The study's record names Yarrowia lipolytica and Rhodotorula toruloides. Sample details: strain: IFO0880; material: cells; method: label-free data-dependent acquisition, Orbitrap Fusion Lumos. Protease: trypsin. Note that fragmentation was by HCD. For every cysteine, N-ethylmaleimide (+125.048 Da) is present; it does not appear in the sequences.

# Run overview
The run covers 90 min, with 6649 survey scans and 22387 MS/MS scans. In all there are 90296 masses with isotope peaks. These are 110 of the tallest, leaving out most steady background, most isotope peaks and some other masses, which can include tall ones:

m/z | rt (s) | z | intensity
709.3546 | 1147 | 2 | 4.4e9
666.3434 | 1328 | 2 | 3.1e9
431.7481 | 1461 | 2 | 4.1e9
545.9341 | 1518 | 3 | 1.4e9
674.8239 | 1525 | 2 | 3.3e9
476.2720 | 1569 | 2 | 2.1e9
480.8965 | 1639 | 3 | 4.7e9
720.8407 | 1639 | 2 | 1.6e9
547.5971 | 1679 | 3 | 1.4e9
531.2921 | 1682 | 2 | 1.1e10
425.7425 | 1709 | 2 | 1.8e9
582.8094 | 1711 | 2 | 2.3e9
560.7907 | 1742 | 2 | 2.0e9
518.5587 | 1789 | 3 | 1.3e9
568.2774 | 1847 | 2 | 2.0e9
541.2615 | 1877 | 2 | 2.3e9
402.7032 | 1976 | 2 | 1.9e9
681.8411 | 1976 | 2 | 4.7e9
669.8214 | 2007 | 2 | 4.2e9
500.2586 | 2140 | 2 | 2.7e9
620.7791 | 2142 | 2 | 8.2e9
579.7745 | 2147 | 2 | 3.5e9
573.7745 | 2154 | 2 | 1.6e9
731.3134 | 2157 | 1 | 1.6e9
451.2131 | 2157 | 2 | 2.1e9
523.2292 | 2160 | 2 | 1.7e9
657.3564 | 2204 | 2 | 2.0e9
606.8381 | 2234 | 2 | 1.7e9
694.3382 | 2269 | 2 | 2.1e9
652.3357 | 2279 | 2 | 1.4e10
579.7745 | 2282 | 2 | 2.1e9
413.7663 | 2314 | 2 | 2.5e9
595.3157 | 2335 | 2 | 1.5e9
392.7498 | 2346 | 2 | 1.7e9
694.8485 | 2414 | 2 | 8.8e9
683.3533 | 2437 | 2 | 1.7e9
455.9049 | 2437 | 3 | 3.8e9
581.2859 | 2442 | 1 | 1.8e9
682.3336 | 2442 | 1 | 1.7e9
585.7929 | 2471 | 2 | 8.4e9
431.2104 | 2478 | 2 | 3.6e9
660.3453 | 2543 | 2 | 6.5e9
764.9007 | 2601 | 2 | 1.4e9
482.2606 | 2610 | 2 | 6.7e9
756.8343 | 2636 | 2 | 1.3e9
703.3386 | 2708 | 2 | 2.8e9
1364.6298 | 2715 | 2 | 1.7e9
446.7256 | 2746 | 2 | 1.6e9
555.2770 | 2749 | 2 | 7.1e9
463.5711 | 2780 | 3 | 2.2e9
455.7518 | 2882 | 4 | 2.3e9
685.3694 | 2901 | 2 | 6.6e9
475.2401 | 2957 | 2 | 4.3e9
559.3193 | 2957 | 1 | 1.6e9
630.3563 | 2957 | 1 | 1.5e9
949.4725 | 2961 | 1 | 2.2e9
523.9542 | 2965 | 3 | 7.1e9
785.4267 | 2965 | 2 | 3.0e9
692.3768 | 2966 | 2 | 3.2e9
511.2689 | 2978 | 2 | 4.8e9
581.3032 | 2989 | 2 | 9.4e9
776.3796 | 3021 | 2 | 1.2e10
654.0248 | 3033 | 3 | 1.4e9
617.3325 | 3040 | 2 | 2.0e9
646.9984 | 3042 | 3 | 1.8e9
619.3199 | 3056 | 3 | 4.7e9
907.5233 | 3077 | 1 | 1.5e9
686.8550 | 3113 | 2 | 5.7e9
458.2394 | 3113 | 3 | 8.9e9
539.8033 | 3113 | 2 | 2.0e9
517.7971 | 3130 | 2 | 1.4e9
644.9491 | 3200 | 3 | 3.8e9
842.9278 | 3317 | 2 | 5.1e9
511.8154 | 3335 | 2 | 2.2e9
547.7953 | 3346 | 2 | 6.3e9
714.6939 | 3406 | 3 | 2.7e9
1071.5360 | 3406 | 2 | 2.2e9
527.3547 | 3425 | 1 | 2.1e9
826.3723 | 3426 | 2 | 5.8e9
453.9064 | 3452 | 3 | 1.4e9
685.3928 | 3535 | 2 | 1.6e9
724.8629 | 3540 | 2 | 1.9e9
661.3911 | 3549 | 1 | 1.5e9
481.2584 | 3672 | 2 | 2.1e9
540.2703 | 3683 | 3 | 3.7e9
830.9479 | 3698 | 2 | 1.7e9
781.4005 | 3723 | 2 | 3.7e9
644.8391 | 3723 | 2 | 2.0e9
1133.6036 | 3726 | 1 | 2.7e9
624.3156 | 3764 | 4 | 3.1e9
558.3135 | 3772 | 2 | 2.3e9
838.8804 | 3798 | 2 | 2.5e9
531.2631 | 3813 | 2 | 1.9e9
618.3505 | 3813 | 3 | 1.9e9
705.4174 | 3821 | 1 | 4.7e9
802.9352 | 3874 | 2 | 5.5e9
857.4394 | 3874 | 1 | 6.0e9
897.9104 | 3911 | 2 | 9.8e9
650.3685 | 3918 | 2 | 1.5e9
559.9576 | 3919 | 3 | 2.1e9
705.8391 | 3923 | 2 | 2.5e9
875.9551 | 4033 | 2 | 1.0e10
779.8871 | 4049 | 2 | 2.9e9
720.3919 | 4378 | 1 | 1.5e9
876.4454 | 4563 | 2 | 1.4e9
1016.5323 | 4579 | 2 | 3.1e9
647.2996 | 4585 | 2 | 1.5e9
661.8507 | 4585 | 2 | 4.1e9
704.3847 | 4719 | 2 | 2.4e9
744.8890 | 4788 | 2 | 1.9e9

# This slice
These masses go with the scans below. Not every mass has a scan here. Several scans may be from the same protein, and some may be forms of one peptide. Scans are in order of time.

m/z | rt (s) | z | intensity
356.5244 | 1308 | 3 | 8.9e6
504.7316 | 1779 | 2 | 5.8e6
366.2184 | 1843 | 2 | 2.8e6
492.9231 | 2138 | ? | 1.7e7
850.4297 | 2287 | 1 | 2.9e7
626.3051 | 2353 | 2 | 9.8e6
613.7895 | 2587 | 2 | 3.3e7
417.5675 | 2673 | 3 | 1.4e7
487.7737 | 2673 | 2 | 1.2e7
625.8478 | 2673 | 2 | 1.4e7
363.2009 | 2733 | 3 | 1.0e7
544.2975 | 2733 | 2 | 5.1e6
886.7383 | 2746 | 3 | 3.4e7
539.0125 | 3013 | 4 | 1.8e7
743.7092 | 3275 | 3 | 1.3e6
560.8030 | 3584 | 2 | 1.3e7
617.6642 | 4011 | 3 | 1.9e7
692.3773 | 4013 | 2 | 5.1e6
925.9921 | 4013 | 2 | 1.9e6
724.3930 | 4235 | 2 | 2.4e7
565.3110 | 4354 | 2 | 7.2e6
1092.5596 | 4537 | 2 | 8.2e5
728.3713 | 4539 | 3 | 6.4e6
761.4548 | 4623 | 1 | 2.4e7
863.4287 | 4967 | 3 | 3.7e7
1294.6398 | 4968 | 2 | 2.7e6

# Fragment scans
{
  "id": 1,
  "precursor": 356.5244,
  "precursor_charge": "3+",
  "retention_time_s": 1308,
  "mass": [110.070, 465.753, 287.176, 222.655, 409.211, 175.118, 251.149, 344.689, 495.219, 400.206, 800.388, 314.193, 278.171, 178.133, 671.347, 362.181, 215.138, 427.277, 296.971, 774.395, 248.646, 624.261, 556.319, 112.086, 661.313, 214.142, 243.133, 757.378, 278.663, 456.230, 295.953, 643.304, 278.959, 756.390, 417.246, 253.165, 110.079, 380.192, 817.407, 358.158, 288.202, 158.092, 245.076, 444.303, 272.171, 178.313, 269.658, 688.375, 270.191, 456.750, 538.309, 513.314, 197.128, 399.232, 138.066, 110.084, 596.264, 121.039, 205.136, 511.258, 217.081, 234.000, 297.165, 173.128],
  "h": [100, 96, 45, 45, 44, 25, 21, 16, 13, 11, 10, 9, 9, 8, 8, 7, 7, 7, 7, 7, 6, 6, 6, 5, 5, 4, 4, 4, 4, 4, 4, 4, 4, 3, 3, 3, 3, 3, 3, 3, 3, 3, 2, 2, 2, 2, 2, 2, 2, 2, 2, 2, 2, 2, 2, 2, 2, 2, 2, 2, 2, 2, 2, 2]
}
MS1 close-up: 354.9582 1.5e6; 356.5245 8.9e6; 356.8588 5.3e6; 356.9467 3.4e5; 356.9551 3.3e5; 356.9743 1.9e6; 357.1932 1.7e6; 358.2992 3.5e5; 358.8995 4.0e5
First choice: HIEDELRR [99%]
Source protein: RHTO0S01e09186g1_1 (RHTO0S_01e09186g, A0A061AMD7)
Fragment assignments: immonium H 110.07 | y7++ 465.75 | y4++ 287.18 | y3++ 222.66 | y6++ 409.21 | y1 175.12 | b2 251.15 | y5++ 344.69 | b4 495.22 | y6-H2O++ 400.21 | y6-NH3 800.39 | y2-NH3 314.19 | y4-H2O++ 278.17 | y5-NH3 671.35 | b3-H2O 362.18 | IE-CO internal 215.14 | y3-NH3 427.28 | b5 624.26 | y4-NH3 556.32 | immonium R-NH3 112.09 | y3-NH3++ 214.14 | IE internal 243.13 | y4-NH3++ 278.66 | b3 380.19 | y6 817.41 | IED internal 358.16 | y1-NH3 158.09 | ED internal 245.08 | y3 444.30 | y5 688.38 | LR internal 270.19 | y7-H2O++ 456.75 | ELR internal 399.23 | a5 596.26 | ED-CO internal 217.08

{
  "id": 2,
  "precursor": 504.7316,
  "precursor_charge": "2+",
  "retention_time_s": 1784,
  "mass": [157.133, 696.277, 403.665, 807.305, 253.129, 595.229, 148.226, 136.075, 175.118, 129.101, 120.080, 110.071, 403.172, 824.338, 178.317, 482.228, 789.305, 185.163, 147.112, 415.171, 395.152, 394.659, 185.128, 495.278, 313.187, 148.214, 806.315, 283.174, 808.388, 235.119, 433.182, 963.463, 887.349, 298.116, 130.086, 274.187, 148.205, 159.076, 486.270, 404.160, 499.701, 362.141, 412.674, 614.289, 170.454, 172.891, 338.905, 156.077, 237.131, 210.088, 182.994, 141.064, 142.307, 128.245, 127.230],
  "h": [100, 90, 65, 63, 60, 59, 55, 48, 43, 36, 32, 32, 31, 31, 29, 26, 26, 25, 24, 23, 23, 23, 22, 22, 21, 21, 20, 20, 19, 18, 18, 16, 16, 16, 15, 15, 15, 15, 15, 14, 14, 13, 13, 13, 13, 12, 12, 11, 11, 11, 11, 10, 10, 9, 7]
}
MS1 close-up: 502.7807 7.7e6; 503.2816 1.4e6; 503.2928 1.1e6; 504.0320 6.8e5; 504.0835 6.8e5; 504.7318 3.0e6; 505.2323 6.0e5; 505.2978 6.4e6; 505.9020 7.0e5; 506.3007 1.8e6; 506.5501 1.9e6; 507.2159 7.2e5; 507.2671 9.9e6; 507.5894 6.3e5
First choice: AIQTGGCPH [98%]
Source protein: P-loop containing nucleoside triphosphate hydrolase protein (AAT19DRAFT_10886, A0A2S9ZY75)
Fragment assignments: a2 157.13 | y6 696.28 | y7-H2O++ 403.67 | y7-NH3 807.31 | y2 253.13 | y5 595.23 | immonium H 110.07 | y7 824.34 | b2 185.13 | b3 313.19 | y7-H2O 806.32 | y2-H2O 235.12 | y5++ 298.12 | TG internal 159.08 | y7-NH3++ 404.16 | y7++ 412.67 | y1 156.08

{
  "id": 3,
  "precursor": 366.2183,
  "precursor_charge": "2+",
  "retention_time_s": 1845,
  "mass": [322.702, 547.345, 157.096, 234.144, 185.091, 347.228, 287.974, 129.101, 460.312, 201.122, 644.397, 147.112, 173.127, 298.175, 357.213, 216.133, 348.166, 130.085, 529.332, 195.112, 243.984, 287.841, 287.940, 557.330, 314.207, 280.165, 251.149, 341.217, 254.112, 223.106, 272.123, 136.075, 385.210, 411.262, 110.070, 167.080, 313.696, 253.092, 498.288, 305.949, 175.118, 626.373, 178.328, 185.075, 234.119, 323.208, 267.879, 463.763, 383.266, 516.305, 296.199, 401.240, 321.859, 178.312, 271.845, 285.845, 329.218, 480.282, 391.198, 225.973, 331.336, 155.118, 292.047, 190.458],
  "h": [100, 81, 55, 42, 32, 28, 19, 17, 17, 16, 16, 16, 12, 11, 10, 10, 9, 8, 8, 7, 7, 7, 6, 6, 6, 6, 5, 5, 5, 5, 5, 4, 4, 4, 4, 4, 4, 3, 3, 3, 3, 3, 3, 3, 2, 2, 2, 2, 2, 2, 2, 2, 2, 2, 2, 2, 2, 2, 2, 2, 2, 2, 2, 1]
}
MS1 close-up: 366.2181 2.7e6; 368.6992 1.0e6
First choice: SPSLLSK [95%]
Source protein: Uncharacterized protein (AAT19DRAFT_11896, A0A2S9ZVU3)
Fragment assignments: y6++ 322.70 | y5 547.35 | a2 157.10 | y2 234.14 | b2 185.09 | y3 347.23 | y1-H2O 129.10 | y4 460.31 | SL internal 201.12 | y6 644.40 | y1 147.11 | SL-CO internal 173.13 | PSL internal 298.18 | precursor-H2O++ 357.21 | y2-H2O 216.13 | y1-NH3 130.09 | y5-H2O 529.33 | SLL internal 314.21 | PSL-H2O internal 280.17 | b3-H2O 254.11 | b3 272.12 | b4 385.21 | PSLL internal 411.26 | b2-H2O 167.08 | y6-H2O++ 313.70 | b5 498.29 | SLL-H2O internal 296.20 | SLLS internal 401.24 | y3-H2O 329.22 | b5-H2O 480.28

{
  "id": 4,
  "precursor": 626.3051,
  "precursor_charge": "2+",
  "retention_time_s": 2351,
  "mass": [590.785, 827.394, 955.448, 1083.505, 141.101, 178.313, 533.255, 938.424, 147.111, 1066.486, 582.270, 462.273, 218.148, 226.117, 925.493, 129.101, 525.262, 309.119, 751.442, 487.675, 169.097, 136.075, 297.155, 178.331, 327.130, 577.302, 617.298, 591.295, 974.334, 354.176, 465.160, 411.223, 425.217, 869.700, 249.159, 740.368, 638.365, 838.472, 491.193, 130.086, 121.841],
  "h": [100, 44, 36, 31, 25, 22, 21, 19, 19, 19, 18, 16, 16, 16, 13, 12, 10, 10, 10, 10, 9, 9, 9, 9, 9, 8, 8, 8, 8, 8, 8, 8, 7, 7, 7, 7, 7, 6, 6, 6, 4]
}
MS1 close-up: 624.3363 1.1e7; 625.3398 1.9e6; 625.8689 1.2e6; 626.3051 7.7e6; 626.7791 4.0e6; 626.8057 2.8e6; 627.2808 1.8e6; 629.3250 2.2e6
First choice: APQQSYDMLAK [99%]
Source protein: RHTO0S10e06964g1_1 (FGENESH: predicted gene_6.115, A0A061BBH9)
Fragment assignments: y10++ 590.79 | y7 827.39 | y8 955.45 | y9 1083.51 | a2 141.10 | y9-H2O++ 533.26 | y8-NH3 938.42 | y1 147.11 | y9-NH3 1066.49 | y10-NH3++ 582.27 | y4 462.27 | y2 218.15 | PQ internal 226.12 | y1-H2O 129.10 | b2 169.10 | immonium Y 136.08 | b3 297.16 | y5 577.30 | precursor-H2O++ 617.30 | PQQ internal 354.18 | b4 425.22 | y6 740.37 | y1-NH3 130.09

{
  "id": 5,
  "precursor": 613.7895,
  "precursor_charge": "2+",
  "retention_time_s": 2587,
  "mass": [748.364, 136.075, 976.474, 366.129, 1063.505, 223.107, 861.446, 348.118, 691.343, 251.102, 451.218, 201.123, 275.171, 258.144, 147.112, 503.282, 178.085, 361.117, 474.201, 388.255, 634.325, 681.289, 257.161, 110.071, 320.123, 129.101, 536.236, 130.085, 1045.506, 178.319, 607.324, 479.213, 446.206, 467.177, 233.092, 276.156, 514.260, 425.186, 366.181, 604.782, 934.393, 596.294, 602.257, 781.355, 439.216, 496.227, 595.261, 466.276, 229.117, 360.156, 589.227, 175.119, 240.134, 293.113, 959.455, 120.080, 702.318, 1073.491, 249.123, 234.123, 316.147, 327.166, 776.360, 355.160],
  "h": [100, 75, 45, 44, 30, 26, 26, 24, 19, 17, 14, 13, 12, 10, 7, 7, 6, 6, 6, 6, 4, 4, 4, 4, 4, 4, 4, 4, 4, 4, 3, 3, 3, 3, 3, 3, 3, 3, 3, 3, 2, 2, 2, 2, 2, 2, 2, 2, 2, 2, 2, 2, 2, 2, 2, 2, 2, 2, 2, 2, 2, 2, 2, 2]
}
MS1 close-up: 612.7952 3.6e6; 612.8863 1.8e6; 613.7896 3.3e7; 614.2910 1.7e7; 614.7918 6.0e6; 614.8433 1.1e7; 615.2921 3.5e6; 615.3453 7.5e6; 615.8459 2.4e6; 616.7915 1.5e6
First choice: YSDIGGMDIQK [99%]
Source protein: 26S proteasome regulatory subunit 6B homolog (Rt10032_c09g3752, A0A511KIK3)
Fragment assignments: y7 748.36 | immonium Y 136.08 | y9 976.47 | b3 366.13 | y10 1063.51 | a2 223.11 | y8 861.45 | b3-H2O 348.12 | y6 691.34 | b2 251.10 | a4 451.22 | DI-CO internal 201.12 | y2 275.17 | y2-NH3 258.14 | y1 147.11 | y4 503.28 | GGMD internal 361.12 | y3 388.26 | y5 634.33 | y2-H2O 257.16 | y1-H2O 129.10 | b5 536.24 | y1-NH3 130.09 | y10-H2O 1045.51 | b4 479.21 | b2-H2O 233.09 | precursor-H2O++ 604.78 | b9-H2O 934.39 | DI internal 229.12 | MDI internal 360.16 | y9-NH3 959.46 | SDI internal 316.15

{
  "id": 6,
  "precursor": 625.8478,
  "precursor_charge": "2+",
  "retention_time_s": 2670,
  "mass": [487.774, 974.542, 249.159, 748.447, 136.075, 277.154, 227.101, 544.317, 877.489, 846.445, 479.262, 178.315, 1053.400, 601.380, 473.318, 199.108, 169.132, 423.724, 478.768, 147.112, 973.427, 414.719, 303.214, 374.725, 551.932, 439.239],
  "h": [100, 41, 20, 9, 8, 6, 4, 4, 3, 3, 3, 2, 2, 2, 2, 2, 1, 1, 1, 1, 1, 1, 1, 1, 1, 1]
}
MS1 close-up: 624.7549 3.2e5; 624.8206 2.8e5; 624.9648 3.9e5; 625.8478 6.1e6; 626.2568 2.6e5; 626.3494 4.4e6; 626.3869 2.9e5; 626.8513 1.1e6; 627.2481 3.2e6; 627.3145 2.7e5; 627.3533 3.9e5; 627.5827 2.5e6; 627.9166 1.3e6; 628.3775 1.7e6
First choice: YLPEFQAVRK [99%]
Source protein: Uroporphyrinogen decarboxylase (FGENESH: predicted gene_5.377, A0A0K3CIC7)
Fragment assignments: y8++ 487.77 | y8 974.54 | a2 249.16 | y6 748.45 | immonium Y 136.08 | b2 277.15 | PE internal 227.10 | y9++ 544.32 | y7 877.49 | y8-NH3++ 479.26 | y5 601.38 | y4 473.32 | PE-CO internal 199.11 | y8-H2O++ 478.77 | y1 147.11 | y2 303.21 | y6++ 374.73

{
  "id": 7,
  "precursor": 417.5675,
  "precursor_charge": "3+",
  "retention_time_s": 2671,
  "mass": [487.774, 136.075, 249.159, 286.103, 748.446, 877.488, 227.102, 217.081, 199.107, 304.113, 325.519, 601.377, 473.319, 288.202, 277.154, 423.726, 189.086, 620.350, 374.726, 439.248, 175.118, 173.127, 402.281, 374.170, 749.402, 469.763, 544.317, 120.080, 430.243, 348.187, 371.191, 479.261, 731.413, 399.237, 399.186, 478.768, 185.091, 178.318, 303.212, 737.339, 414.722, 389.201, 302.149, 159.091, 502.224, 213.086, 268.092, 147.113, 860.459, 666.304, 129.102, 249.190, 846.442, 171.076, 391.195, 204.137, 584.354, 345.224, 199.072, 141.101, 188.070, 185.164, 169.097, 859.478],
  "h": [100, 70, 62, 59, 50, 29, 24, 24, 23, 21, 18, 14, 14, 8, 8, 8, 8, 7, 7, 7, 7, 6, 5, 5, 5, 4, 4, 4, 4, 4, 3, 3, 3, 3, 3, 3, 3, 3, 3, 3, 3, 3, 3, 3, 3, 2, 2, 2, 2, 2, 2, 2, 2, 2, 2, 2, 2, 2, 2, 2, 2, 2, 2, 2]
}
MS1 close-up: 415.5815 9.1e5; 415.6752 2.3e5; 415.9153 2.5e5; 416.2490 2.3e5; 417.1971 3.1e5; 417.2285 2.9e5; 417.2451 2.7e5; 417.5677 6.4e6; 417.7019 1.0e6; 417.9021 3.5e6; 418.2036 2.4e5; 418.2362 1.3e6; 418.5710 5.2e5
The same neutral mass as scan 6, at another charge and at about the same time. The peaks in common include that scan's y2, y4, y5, y6, y6++, y7, y8++ and y9++.
First choice: YLPEFQAVRK [99%]
Source protein: Uroporphyrinogen decarboxylase (FGENESH: predicted gene_5.377, A0A0K3CIC7)
Fragment assignments: y8++ 487.77 | immonium Y 136.08 | a2 249.16 | y6 748.45 | y7 877.49 | PE internal 227.10 | PE-CO internal 199.11 | y8+++ 325.52 | y5 601.38 | y4 473.32 | b2 277.15 | y6++ 374.73 | y7++ 439.25 | y3 402.28 | PEF internal 374.17 | y9++ 544.32 | immonium F 120.08 | y7-H2O++ 430.24 | y8-NH3++ 479.26 | y6-NH3 731.41 | y8-H2O++ 478.77 | y2 303.21 | y1 147.11 | y7-NH3 860.46 | y1-H2O 129.10 | y5-NH3 584.35 | y7-H2O 859.48

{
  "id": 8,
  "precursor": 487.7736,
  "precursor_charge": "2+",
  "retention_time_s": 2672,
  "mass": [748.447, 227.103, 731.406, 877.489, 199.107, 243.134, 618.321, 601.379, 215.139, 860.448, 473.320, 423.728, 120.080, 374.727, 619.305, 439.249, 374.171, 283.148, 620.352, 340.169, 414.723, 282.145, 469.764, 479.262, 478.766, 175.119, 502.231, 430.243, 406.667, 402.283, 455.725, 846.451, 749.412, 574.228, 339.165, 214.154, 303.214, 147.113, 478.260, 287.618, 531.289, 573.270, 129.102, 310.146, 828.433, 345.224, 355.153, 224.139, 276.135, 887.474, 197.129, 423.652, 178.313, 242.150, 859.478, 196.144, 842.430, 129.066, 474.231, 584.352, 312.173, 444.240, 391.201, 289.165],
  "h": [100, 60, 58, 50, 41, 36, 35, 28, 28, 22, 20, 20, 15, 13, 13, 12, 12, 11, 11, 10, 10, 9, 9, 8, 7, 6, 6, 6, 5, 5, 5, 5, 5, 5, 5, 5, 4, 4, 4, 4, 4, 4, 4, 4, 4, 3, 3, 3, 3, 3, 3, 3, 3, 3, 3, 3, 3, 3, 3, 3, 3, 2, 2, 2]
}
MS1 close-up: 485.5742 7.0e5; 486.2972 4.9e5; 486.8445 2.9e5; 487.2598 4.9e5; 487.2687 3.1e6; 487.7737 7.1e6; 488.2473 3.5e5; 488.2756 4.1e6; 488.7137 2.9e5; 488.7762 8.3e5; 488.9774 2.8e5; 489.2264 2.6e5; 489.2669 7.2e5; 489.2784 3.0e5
Compared with scan 7, the neutral mass is about 276.15 Da lighter. The two peak together, so the shorter may have broken off the longer in the ion source. Shared peaks include scan 7's y2, y3, y4, y5, y6, y6++, y7 and y7++.
First choice: PEFQAVRK [99%]
Source protein: Uroporphyrinogen decarboxylase (FGENESH: predicted gene_5.377, A0A0K3CIC7)
Fragment assignments: y6 748.45 | b2 227.10 | y7 877.49 | a2 199.11 | y5 601.38 | y4 473.32 | immonium F 120.08 | y6++ 374.73 | y7++ 439.25 | b3 374.17 | b7++ 414.72 | precursor-NH3++ 479.26 | precursor-H2O++ 478.77 | b4 502.23 | y7-H2O++ 430.24 | y3 402.28 | y2 303.21 | y1 147.11 | b5 573.27 | y1-H2O 129.10 | b7 828.43 | FQ internal 276.14 | y7-H2O 859.48 | a4 474.23 | y5-NH3 584.35

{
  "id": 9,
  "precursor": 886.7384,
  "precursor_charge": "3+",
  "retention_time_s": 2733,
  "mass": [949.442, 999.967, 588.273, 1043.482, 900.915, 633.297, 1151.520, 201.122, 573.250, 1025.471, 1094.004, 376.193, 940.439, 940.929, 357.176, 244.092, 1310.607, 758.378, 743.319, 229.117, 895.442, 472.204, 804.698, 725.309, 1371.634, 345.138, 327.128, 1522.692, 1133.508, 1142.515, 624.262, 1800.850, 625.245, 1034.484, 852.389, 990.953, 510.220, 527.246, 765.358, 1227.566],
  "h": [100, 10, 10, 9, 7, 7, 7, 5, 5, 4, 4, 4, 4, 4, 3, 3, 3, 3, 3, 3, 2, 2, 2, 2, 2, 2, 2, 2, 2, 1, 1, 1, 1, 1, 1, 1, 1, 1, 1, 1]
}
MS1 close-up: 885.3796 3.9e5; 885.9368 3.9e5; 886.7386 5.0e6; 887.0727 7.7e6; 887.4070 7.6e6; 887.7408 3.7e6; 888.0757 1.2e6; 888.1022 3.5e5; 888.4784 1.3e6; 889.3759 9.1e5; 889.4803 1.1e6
First choice: DLQDTSTPPSSSAGSANFHGIPDSNR [99%]
Source protein: MoaB/Mog domain-containing protein (AAT19DRAFT_9166, A0A2T0AJB2)
Fragment assignments: y19++ 949.44 | y20++ 999.97 | y5 588.27 | y21++ 1043.48 | y18++ 900.92 | y23++ 1151.52 | a2 201.12 | b5 573.25 | y9-NH3 1025.47 | y22++ 1094.00 | y3 376.19 | y19-H2O++ 940.44 | y19-NH3++ 940.93 | b3 357.18 | QD internal 244.09 | y7 758.38 | b7-H2O 743.32 | b2 229.12 | y8 895.44 | b4 472.20 | y13 1371.63 | QDT internal 345.14 | QDT-H2O internal 327.13 | y23-H2O++ 1142.52 | y21-H2O++ 1034.48 | y17++ 852.39 | y20-H2O++ 990.95 | PPSSSA internal 527.25 | y15++ 765.36

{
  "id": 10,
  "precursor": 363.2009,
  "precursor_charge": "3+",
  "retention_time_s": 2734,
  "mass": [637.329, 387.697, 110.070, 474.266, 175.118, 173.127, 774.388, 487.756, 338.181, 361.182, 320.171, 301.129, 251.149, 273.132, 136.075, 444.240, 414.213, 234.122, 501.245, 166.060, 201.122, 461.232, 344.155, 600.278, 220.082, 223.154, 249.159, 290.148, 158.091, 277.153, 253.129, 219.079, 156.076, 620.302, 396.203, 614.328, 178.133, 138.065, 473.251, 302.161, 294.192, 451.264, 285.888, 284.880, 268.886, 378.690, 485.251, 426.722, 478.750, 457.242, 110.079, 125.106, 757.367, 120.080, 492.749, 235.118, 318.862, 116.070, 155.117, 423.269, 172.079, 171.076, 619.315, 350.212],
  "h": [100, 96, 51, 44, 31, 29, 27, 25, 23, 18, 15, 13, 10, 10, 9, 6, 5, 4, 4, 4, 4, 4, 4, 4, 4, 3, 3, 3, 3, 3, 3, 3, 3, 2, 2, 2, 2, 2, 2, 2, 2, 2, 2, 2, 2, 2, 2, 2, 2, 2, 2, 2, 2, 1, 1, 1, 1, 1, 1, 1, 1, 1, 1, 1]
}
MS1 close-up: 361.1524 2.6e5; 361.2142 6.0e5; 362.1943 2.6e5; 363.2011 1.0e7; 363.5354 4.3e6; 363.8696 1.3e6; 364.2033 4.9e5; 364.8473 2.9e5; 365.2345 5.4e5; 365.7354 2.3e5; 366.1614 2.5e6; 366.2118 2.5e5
First choice: LSLHYLADR [99%]
Source protein: FAD-binding FR-type domain-containing protein (AAT19DRAFT_12471, A0A2T0AGB6)
Fragment assignments: y5 637.33 | y6++ 387.70 | immonium H 110.07 | y4 474.27 | y1 175.12 | a2 173.13 | y6 774.39 | y8++ 487.76 | SLH internal 338.18 | y3 361.18 | SLH-H2O internal 320.17 | HY internal 301.13 | LH internal 251.15 | HY-CO internal 273.13 | immonium Y 136.08 | y7++ 444.24 | LHY internal 414.21 | SLHY internal 501.25 | b2 201.12 | y3-NH3 344.16 | LH-CO internal 223.15 | YL-CO internal 249.16 | y2 290.15 | y1-NH3 158.09 | YL internal 277.15 | y5-NH3 620.30 | b5 614.33 | b4 451.26 | y6-H2O++ 378.69 | HYLA internal 485.25 | y8-H2O++ 478.75 | b8++ 457.24 | y6-NH3 757.37 | a4 423.27 | y5-H2O 619.32

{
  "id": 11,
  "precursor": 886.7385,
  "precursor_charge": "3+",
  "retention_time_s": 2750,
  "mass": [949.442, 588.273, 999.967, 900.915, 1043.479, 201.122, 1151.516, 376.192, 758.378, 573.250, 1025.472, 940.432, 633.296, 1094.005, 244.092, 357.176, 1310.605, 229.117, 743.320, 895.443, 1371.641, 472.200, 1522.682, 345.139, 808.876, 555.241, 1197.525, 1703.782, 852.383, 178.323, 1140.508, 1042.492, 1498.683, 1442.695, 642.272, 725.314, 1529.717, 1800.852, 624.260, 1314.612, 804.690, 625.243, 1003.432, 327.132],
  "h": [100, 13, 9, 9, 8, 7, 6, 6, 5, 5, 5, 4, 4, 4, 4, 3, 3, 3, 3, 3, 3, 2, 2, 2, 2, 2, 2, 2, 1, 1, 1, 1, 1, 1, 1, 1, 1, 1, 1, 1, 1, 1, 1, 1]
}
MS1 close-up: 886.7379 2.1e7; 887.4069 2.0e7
The same precursor as scan 9 and at about the same time. Shared peaks include scan 9's y13, y17++, y18++, y19++, y20++, y21++, y22++ and y23++.
First choice: DLQDTSTPPSSSAGSANFHGIPDSNR [99%]
Source protein: MoaB/Mog domain-containing protein (AAT19DRAFT_9166, A0A2T0AJB2)
Fragment assignments: y19++ 949.44 | y5 588.27 | y20++ 999.97 | y18++ 900.92 | y21++ 1043.48 | a2 201.12 | y23++ 1151.52 | y3 376.19 | y7 758.38 | b5 573.25 | y9-NH3 1025.47 | y19-H2O++ 940.43 | y22++ 1094.01 | QD internal 244.09 | b3 357.18 | b2 229.12 | b7-H2O 743.32 | y8 895.44 | y13 1371.64 | b4 472.20 | QDT internal 345.14 | y16++ 808.88 | b5-H2O 555.24 | y17 1703.78 | y17++ 852.38 | y9 1042.49 | y14 1442.70 | b6-H2O 642.27 | y15 1529.72 | y12 1314.61 | QDT-H2O internal 327.13

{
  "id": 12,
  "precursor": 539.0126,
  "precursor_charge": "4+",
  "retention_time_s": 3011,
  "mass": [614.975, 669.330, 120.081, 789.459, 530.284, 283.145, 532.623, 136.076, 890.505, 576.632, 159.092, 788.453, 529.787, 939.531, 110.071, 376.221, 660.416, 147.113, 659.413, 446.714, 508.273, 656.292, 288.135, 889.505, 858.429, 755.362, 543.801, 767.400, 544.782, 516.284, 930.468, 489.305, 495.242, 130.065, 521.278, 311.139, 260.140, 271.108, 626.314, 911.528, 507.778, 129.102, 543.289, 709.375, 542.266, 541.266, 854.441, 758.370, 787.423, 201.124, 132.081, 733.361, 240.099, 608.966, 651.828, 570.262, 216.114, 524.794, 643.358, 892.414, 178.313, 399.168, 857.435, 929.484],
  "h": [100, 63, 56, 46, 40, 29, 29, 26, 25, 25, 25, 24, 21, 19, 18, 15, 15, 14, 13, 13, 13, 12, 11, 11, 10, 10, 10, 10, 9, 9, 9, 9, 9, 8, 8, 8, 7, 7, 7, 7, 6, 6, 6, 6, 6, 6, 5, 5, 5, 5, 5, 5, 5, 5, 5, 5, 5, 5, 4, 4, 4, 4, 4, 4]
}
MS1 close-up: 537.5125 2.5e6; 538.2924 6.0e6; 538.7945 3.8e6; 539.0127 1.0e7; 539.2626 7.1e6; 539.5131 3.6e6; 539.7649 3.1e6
First choice: no confident match
Part of the spectrum fits: WTEGLISAAK/2 at m/z 538.29, with y1 147.11 | b2 288.14 | y4 376.22 | y5 489.31 | y7 659.41 | y8 788.45 | y9 889.51

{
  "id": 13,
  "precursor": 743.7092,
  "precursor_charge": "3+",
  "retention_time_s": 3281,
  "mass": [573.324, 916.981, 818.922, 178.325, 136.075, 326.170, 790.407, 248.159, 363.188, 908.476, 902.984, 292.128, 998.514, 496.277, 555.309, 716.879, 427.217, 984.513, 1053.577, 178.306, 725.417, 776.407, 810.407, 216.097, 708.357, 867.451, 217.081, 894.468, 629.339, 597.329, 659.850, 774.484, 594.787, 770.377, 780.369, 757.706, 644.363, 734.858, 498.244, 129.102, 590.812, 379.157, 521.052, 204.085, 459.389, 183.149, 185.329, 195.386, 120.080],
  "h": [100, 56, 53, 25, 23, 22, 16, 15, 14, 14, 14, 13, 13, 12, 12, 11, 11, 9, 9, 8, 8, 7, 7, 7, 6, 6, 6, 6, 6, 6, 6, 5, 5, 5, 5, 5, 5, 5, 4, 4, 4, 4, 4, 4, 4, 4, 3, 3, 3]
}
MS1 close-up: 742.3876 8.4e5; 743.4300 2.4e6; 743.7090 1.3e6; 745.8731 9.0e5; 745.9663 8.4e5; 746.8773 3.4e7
First choice: QRGSGVNAVLAHQNFGPVYQS [90%]
Source protein: RHTO0S01e09186g1_1 (RHTO0S_01e09186g, A0A061AMD7)
Fragment assignments: b18++ 916.98 | b16++ 818.92 | immonium Y 136.08 | b15++ 790.41 | b18-NH3++ 908.48 | YQ internal 292.13 | b19++ 998.51 | b14++ 716.88 | b11 1053.58 | b16-NH3++ 810.41 | y2-H2O 216.10 | b14-NH3++ 708.36 | b17++ 867.45 | y2-NH3 217.08 | b13++ 659.85 | b8 770.38 | y7-NH3 780.37 | y3-H2O 379.16 | immonium F 120.08

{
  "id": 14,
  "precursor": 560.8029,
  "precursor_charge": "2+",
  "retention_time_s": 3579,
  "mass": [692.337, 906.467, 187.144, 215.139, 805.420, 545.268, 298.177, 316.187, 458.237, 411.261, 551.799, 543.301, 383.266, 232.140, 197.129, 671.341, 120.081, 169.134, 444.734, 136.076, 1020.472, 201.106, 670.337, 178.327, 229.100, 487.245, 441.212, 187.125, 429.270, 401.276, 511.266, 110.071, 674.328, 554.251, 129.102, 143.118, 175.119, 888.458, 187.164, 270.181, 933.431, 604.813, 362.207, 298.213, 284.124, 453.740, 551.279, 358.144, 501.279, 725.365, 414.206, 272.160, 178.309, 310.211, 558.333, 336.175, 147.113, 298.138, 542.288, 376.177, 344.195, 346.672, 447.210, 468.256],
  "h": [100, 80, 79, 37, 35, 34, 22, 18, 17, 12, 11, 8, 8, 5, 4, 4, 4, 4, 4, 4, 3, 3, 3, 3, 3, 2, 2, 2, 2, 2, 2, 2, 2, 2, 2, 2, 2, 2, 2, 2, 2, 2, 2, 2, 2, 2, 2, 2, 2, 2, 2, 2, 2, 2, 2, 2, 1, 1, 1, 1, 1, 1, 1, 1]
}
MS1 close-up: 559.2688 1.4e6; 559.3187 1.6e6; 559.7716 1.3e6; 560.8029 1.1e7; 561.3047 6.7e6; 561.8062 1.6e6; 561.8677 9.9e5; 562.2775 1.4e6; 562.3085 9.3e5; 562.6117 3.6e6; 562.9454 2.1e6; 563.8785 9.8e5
First choice: TLTIFSPEGR [99%]
Source protein: Proteasome subunit alpha type (RHTO0S_08e02960g, A0A061B9G7)
Fragment assignments: y6 692.34 | y8 906.47 | a2 187.14 | b2 215.14 | y7 805.42 | y5 545.27 | b3-H2O 298.18 | b3 316.19 | y4 458.24 | b4-H2O 411.26 | precursor-H2O++ 551.80 | y2 232.14 | b2-H2O 197.13 | immonium F 120.08 | y8-H2O++ 444.73 | y4-NH3 441.21 | b4 429.27 | a4 401.28 | y6-H2O 674.33 | y1 175.12 | y8-H2O 888.46 | TIF internal 362.21 | PEG internal 284.12 | y8++ 453.74 | y9-H2O++ 501.28 | b5-H2O 558.33 | TIF-H2O internal 344.20 | y6++ 346.67

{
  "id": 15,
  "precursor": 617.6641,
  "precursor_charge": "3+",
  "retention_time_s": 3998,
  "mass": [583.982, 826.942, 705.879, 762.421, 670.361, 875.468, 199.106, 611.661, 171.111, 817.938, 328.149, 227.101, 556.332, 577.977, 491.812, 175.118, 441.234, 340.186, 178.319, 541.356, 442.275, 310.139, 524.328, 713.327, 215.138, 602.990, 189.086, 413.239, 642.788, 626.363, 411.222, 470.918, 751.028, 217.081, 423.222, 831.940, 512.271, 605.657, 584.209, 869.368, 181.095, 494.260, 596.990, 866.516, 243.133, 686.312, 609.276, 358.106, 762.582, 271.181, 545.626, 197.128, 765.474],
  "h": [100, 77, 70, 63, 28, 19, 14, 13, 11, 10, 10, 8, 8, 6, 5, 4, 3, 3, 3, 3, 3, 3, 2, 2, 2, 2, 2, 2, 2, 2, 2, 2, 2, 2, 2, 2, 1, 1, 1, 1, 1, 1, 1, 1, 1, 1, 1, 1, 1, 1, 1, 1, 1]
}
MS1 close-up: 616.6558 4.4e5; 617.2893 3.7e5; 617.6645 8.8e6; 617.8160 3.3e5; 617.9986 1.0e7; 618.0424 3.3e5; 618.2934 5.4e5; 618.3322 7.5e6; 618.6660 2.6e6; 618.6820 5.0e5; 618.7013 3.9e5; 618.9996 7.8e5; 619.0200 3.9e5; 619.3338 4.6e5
First choice: TPELACEVTLQPIRR [99%]
Source protein: Uroporphyrinogen decarboxylase (FGENESH: predicted gene_5.377, A0A0K3CIC7)
Fragment assignments: y14+++ 583.98 | y13++ 826.94 | y11++ 705.88 | y12++ 762.42 | y10++ 670.36 | y14++ 875.47 | b2 199.11 | precursor-H2O+++ 611.66 | a2 171.11 | y13-H2O++ 817.94 | b3 328.15 | PE internal 227.10 | y9++ 556.33 | y8++ 491.81 | y1 175.12 | b4 441.23 | PEL internal 340.19 | y4 541.36 | y7++ 442.28 | b3-H2O 310.14 | y4-NH3 524.33 | TL internal 215.14 | a4 413.24 | PELA internal 411.22 | b4-H2O 423.22 | b5 512.27 | b7 869.37 | b2-H2O 181.10 | b5-H2O 494.26 | y7-NH3 866.52 | EL internal 243.13 | CE internal 358.11 | y4++ 271.18 | TL-H2O internal 197.13 | y6-NH3 765.47

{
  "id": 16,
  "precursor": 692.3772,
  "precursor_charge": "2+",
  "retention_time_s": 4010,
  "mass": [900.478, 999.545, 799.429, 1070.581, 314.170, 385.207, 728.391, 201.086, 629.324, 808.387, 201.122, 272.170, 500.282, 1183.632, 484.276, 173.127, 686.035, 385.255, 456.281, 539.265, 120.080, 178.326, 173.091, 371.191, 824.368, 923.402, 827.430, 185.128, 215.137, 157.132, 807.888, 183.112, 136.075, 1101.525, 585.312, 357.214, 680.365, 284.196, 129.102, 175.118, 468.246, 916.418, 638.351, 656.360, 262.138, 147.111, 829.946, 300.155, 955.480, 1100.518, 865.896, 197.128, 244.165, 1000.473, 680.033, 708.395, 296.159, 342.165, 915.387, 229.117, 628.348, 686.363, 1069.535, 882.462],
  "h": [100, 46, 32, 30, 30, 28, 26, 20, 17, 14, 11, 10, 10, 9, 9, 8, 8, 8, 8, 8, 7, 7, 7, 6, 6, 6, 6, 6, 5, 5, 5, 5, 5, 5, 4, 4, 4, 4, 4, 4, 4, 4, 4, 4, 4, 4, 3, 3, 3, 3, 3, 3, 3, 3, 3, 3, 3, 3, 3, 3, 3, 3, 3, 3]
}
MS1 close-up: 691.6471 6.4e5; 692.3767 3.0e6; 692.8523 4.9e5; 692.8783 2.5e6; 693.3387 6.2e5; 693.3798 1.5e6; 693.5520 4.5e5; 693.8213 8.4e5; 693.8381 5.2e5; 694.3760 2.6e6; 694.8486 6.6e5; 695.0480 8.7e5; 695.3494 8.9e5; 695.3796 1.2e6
First choice: AELAVTAVEDLPR [99%]
Source protein: RHTO0S04e06018g1_1 (RHTO0S_04e06018g, A0A061AVZ7)
Fragment assignments: y8 900.48 | y9 999.55 | y7 799.43 | y10 1070.58 | b3 314.17 | b4 385.21 | y6 728.39 | b2 201.09 | y5 629.32 | VT internal 201.12 | y2 272.17 | y4 500.28 | b5 484.28 | VT-CO internal 173.13 | y3 385.26 | a5 456.28 | a2 173.09 | LA internal 185.13 | LA-CO internal 157.13 | VT-H2O internal 183.11 | a4 357.21 | LAV internal 284.20 | y1 175.12 | b7-H2O 638.35 | b7 656.36 | AVE internal 300.16 | b3-H2O 296.16 | VE internal 229.12 | y8-H2O 882.46

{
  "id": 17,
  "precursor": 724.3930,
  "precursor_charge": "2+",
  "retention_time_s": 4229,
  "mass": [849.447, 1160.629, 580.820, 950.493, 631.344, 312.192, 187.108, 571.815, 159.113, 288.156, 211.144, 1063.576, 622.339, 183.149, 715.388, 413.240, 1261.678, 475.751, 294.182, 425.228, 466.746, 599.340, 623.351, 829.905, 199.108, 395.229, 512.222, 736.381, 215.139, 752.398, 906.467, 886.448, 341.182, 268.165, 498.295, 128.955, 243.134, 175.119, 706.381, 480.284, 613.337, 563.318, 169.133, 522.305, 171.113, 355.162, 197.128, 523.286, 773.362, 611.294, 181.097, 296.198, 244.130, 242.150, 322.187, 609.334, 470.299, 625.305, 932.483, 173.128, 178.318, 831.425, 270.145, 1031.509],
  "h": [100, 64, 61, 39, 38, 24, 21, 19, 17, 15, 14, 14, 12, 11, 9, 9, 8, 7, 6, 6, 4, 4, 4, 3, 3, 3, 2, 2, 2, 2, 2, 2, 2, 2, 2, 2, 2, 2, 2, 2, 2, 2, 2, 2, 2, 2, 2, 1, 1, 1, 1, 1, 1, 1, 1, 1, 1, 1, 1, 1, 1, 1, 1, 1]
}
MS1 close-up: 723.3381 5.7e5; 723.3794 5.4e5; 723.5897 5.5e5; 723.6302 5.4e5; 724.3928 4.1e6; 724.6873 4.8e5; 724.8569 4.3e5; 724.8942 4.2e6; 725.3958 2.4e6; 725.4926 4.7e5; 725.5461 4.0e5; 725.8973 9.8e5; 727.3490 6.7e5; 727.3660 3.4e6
First choice: SVTPLTPETSLFR [99%]
Source protein: FAD-binding FR-type domain-containing protein (AAT19DRAFT_12471, A0A2T0AGB6)
Fragment assignments: y7 849.45 | y10 1160.63 | y10++ 580.82 | y8 950.49 | y11++ 631.34 | TPL internal 312.19 | b2 187.11 | y10-H2O++ 571.82 | a2 159.11 | b3 288.16 | PL internal 211.14 | y9 1063.58 | y11-H2O++ 622.34 | PL-CO internal 183.15 | precursor-H2O++ 715.39 | TPLT internal 413.24 | y11 1261.68 | y8++ 475.75 | TPL-H2O internal 294.18 | y7++ 425.23 | y8-H2O++ 466.75 | b6 599.34 | y5 623.35 | TP internal 199.11 | LT internal 215.14 | y6 752.40 | b5 498.30 | y1 175.12 | b5-H2O 480.28 | y4 522.31 | TP-CO internal 171.11 | LT-H2O internal 197.13 | y9-H2O++ 523.29 | TP-H2O internal 181.10 | y2 322.19 | a5 470.30 | y8-H2O 932.48 | b3-H2O 270.15

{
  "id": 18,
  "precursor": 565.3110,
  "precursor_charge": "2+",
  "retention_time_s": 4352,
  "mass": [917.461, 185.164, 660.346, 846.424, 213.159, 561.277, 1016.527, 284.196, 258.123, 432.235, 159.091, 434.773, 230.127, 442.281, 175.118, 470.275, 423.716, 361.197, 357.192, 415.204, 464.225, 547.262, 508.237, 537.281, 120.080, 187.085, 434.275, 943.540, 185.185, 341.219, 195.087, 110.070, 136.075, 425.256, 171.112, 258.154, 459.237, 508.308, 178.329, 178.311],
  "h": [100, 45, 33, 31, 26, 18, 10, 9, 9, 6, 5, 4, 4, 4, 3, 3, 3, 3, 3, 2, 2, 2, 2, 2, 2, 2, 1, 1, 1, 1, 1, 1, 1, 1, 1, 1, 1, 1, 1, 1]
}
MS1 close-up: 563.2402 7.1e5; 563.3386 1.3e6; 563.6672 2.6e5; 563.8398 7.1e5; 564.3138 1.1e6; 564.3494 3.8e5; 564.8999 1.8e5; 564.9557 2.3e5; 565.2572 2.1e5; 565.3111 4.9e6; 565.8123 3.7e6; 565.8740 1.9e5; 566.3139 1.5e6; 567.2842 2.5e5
First choice: IVAWVEAWR [99%]
Source protein: Adenylate kinase isoenzyme 6 homolog (RHTO0S_01e12552g, A0A061AMU1)
Fragment assignments: y7 917.46 | a2 185.16 | y5 660.35 | y6 846.42 | b2 213.16 | y4 561.28 | y8 1016.53 | b3 284.20 | AW internal 258.12 | y3 432.24 | immonium W 159.09 | AW-CO internal 230.13 | a4 442.28 | y1 175.12 | b4 470.28 | y6++ 423.72 | y2 361.20 | VAW internal 357.19 | y3-NH3 415.20 | VA internal 171.11 | y7++ 459.24

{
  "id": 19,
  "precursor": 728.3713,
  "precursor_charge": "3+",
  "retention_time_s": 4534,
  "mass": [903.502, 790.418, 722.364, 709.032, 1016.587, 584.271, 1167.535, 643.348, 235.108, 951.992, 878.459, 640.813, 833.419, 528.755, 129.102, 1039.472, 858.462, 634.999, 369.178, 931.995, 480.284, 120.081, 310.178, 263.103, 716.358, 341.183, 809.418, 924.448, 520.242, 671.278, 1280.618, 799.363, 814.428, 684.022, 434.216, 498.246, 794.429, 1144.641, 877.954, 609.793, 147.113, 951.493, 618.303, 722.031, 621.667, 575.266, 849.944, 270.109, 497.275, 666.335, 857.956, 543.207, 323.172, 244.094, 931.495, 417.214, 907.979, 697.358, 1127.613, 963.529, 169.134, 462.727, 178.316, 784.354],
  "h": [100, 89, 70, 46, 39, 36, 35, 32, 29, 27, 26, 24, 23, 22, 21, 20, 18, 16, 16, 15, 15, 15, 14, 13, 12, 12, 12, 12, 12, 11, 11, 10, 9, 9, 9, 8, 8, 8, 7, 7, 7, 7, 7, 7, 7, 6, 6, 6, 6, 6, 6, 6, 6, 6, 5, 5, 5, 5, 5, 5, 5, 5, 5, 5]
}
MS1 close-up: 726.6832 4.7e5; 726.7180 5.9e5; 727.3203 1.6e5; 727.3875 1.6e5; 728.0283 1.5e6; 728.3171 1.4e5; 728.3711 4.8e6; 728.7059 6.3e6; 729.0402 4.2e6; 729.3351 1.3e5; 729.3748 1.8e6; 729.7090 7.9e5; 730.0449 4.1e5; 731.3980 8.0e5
First choice: DGPVKPSQDDQLLFYGLYK [99%]
Source protein: Acyl CoA binding protein-domain containing protein (FGENESH: predicted gene_3.79, A0A061BCJ2)
Fragment assignments: y7 903.50 | y6 790.42 | y8 1016.59 | b11++ 584.27 | b11 1167.54 | y5 643.35 | b12++ 640.81 | y1-H2O 129.10 | b10 1039.47 | b4 369.18 | y4 480.28 | immonium F 120.08 | y2 310.18 | b7++ 341.18 | b8 809.42 | b9 924.45 | b10++ 520.24 | b12 1280.62 | y9 1144.64 | y1 147.11 | b11-H2O++ 575.27 | b3 270.11 | b5 497.28 | PSQDD internal 543.21 | QD internal 244.09 | y15++ 907.98 | b13++ 697.36 | y9-NH3 1127.61 | b9++ 462.73

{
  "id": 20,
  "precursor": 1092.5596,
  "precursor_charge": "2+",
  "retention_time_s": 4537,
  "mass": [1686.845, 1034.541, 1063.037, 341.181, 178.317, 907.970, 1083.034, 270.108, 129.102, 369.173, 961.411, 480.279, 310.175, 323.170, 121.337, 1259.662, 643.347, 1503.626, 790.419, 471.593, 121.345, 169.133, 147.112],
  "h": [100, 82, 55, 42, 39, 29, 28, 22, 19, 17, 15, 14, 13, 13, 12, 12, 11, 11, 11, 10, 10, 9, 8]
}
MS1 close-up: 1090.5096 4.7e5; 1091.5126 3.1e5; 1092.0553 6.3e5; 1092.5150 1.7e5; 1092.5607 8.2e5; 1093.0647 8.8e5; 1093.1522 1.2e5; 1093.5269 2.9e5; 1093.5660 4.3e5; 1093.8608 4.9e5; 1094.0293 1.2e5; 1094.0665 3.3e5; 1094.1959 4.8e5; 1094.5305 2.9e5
First choice: DGPVKPSQDDQLLFYGLYK via the M+1 peak [99%]
Source protein: Acyl CoA binding protein-domain containing protein (FGENESH: predicted gene_3.79, A0A061BCJ2)
Fragment assignments: y14 1686.85 | y18++ 1034.54 | a4 341.18 | y15++ 907.97 | precursor-H2O++ 1083.03 | b3 270.11 | y1-H2O 129.10 | b4 369.17 | y4 480.28 | y2 310.18 | y10 1259.66 | y5 643.35 | y6 790.42 | y1 147.11

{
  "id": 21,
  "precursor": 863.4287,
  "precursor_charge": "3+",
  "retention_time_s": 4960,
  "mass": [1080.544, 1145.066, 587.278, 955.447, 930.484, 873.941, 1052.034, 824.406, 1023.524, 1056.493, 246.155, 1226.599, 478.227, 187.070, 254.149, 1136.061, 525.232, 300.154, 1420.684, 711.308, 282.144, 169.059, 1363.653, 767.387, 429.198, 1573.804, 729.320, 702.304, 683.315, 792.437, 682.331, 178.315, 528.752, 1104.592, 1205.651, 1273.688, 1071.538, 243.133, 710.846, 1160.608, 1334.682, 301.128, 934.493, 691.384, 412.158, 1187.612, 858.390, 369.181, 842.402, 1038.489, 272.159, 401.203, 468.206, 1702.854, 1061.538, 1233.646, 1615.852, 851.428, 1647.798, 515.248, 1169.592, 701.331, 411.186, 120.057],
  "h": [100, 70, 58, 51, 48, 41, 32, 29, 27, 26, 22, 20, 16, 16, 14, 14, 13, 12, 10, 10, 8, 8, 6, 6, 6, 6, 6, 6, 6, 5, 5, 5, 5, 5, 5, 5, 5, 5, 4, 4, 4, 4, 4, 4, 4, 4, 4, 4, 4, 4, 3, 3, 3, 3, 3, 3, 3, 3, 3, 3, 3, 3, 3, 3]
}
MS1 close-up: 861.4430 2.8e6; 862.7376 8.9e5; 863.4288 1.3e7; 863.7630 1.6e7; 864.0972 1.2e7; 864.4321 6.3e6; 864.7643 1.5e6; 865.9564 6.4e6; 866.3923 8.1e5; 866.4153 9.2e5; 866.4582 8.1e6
First choice: EGIEGGWIVNLGHGITPGVDPEDAR [99%]
Source protein: Uroporphyrinogen decarboxylase (FGENESH: predicted gene_5.377, A0A0K3CIC7)
Fragment assignments: y21++ 1080.54 | y22++ 1145.07 | y5 587.28 | y9 955.45 | y18++ 930.48 | y17++ 873.94 | y20++ 1052.03 | y16++ 824.41 | y19++ 1023.52 | y10 1056.49 | y2 246.16 | y12 1226.60 | y9++ 478.23 | b2 187.07 | PGV internal 254.15 | y22-H2O++ 1136.06 | b6-H2O 525.23 | b3 300.15 | y14 1420.68 | b7-H2O 711.31 | b3-H2O 282.14 | b2-H2O 169.06 | y13 1363.65 | y15++ 767.39 | b4 429.20 | b7 729.32 | y6 702.30 | y13++ 682.33 | y10++ 528.75 | y21-H2O++ 1071.54 | IE internal 243.13 | y14++ 710.85 | GGW internal 301.13 | y8 858.39 | b8 842.40 | b10-NH3 1038.49 | a3 272.16 | a4 401.20 | b5-H2O 468.21 | y16 1647.80 | b4-H2O 411.19

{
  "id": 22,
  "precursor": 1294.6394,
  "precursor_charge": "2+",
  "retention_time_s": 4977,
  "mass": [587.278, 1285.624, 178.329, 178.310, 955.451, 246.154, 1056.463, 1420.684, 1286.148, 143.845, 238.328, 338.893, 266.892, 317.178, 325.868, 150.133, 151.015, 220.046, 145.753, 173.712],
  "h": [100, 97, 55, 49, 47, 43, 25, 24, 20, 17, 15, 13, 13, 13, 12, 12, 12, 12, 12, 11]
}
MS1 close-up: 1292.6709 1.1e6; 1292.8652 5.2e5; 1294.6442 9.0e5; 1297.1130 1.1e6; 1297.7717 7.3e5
The same neutral mass as scan 21, at another charge and at about the same time. Shared peaks include scan 21's y2, y5, y9 and y14.
First choice: EGIEGGWIVNLGHGITPGVDPEDAR [60%]
Source protein: Uroporphyrinogen decarboxylase (FGENESH: predicted gene_5.377, A0A0K3CIC7), if the peptide is right
Fragment assignments: y5 587.28 | precursor-H2O++ 1285.62 | y9 955.45 | y2 246.15 | y14 1420.68 | precursor-NH3++ 1286.15

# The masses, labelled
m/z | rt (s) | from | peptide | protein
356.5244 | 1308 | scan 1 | HIEDELRR | RHTO0S01e09186g1_1 (A0A061AMD7)
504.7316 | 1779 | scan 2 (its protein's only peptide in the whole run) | AIQTGGCPH | P-loop containing nucleoside triphosphate hydrolase protein (A0A2S9ZY75) (rests on one peptide)
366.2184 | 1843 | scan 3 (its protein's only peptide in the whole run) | SPSLLSK | Uncharacterized protein (A0A2S9ZVU3) (rests on one peptide)
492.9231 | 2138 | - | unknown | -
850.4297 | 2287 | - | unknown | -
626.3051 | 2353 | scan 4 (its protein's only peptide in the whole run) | APQQSYDMLAK | RHTO0S10e06964g1_1 (A0A061BBH9) (rests on one peptide)
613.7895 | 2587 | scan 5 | YSDIGGMDIQK | 26S proteasome regulatory subunit 6B homolog (A0A511KIK3)
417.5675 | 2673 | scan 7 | YLPEFQAVRK | Uroporphyrinogen decarboxylase (A0A0K3CIC7)
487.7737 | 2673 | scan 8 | PEFQAVRK | Uroporphyrinogen decarboxylase (A0A0K3CIC7)
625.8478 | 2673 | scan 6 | YLPEFQAVRK | Uroporphyrinogen decarboxylase (A0A0K3CIC7)
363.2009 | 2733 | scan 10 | LSLHYLADR | FAD-binding FR-type domain-containing protein (A0A2T0AGB6)
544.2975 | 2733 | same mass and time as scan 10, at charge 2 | LSLHYLADR | FAD-binding FR-type domain-containing protein (A0A2T0AGB6)
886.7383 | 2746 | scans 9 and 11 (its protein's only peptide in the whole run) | DLQDTSTPPSSSAGSANFHGIPDSNR | MoaB/Mog domain-containing protein (A0A2T0AJB2) (rests on one peptide)
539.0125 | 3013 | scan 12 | unknown | -
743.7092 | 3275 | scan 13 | QRGSGVNAVLAHQNFGPVYQS | RHTO0S01e09186g1_1 (A0A061AMD7)
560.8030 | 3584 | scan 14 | TLTIFSPEGR | Proteasome subunit alpha type (A0A061B9G7)
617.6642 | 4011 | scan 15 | TPELACEVTLQPIRR | Uroporphyrinogen decarboxylase (A0A0K3CIC7)
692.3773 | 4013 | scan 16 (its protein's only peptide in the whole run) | AELAVTAVEDLPR | RHTO0S04e06018g1_1 (A0A061AVZ7) (rests on one peptide)
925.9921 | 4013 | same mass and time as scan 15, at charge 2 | TPELACEVTLQPIRR | Uroporphyrinogen decarboxylase (A0A0K3CIC7)
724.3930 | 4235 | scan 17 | SVTPLTPETSLFR | FAD-binding FR-type domain-containing protein (A0A2T0AGB6)
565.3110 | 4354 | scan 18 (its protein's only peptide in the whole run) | IVAWVEAWR | Adenylate kinase isoenzyme 6 homolog (A0A061AMU1) (rests on one peptide)
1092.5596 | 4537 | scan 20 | DGPVKPSQDDQLLFYGLYK via the M+1 peak | Acyl CoA binding protein-domain containing protein (A0A061BCJ2)
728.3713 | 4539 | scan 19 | DGPVKPSQDDQLLFYGLYK | Acyl CoA binding protein-domain containing protein (A0A061BCJ2)
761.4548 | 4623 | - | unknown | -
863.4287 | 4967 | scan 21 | EGIEGGWIVNLGHGITPGVDPEDAR | Uroporphyrinogen decarboxylase (A0A0K3CIC7)
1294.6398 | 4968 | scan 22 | EGIEGGWIVNLGHGITPGVDPEDAR (uncertain) | Uroporphyrinogen decarboxylase (A0A0K3CIC7), if the peptide is right

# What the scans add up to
- Scans 1 and 13: 2 peptides of RHTO0S01e09186g1_1 (RHTO0S_01e09186g, A0A061AMD7). These scans cover residues 256-276 and 456-463 of its 782 residues.
- Scans 6, 7, 8, 15 and 21: 4 peptides of Uroporphyrinogen decarboxylase (FGENESH: predicted gene_5.377, A0A0K3CIC7). These scans cover residues 62-71, 81-95 and 363-387 of its 410 residues. Scan 22 may belong here too.
- Scans 10 and 17: 2 peptides of FAD-binding FR-type domain-containing protein (AAT19DRAFT_12471, A0A2T0AGB6). These scans cover residues 117-129 and 287-295 of its 376 residues.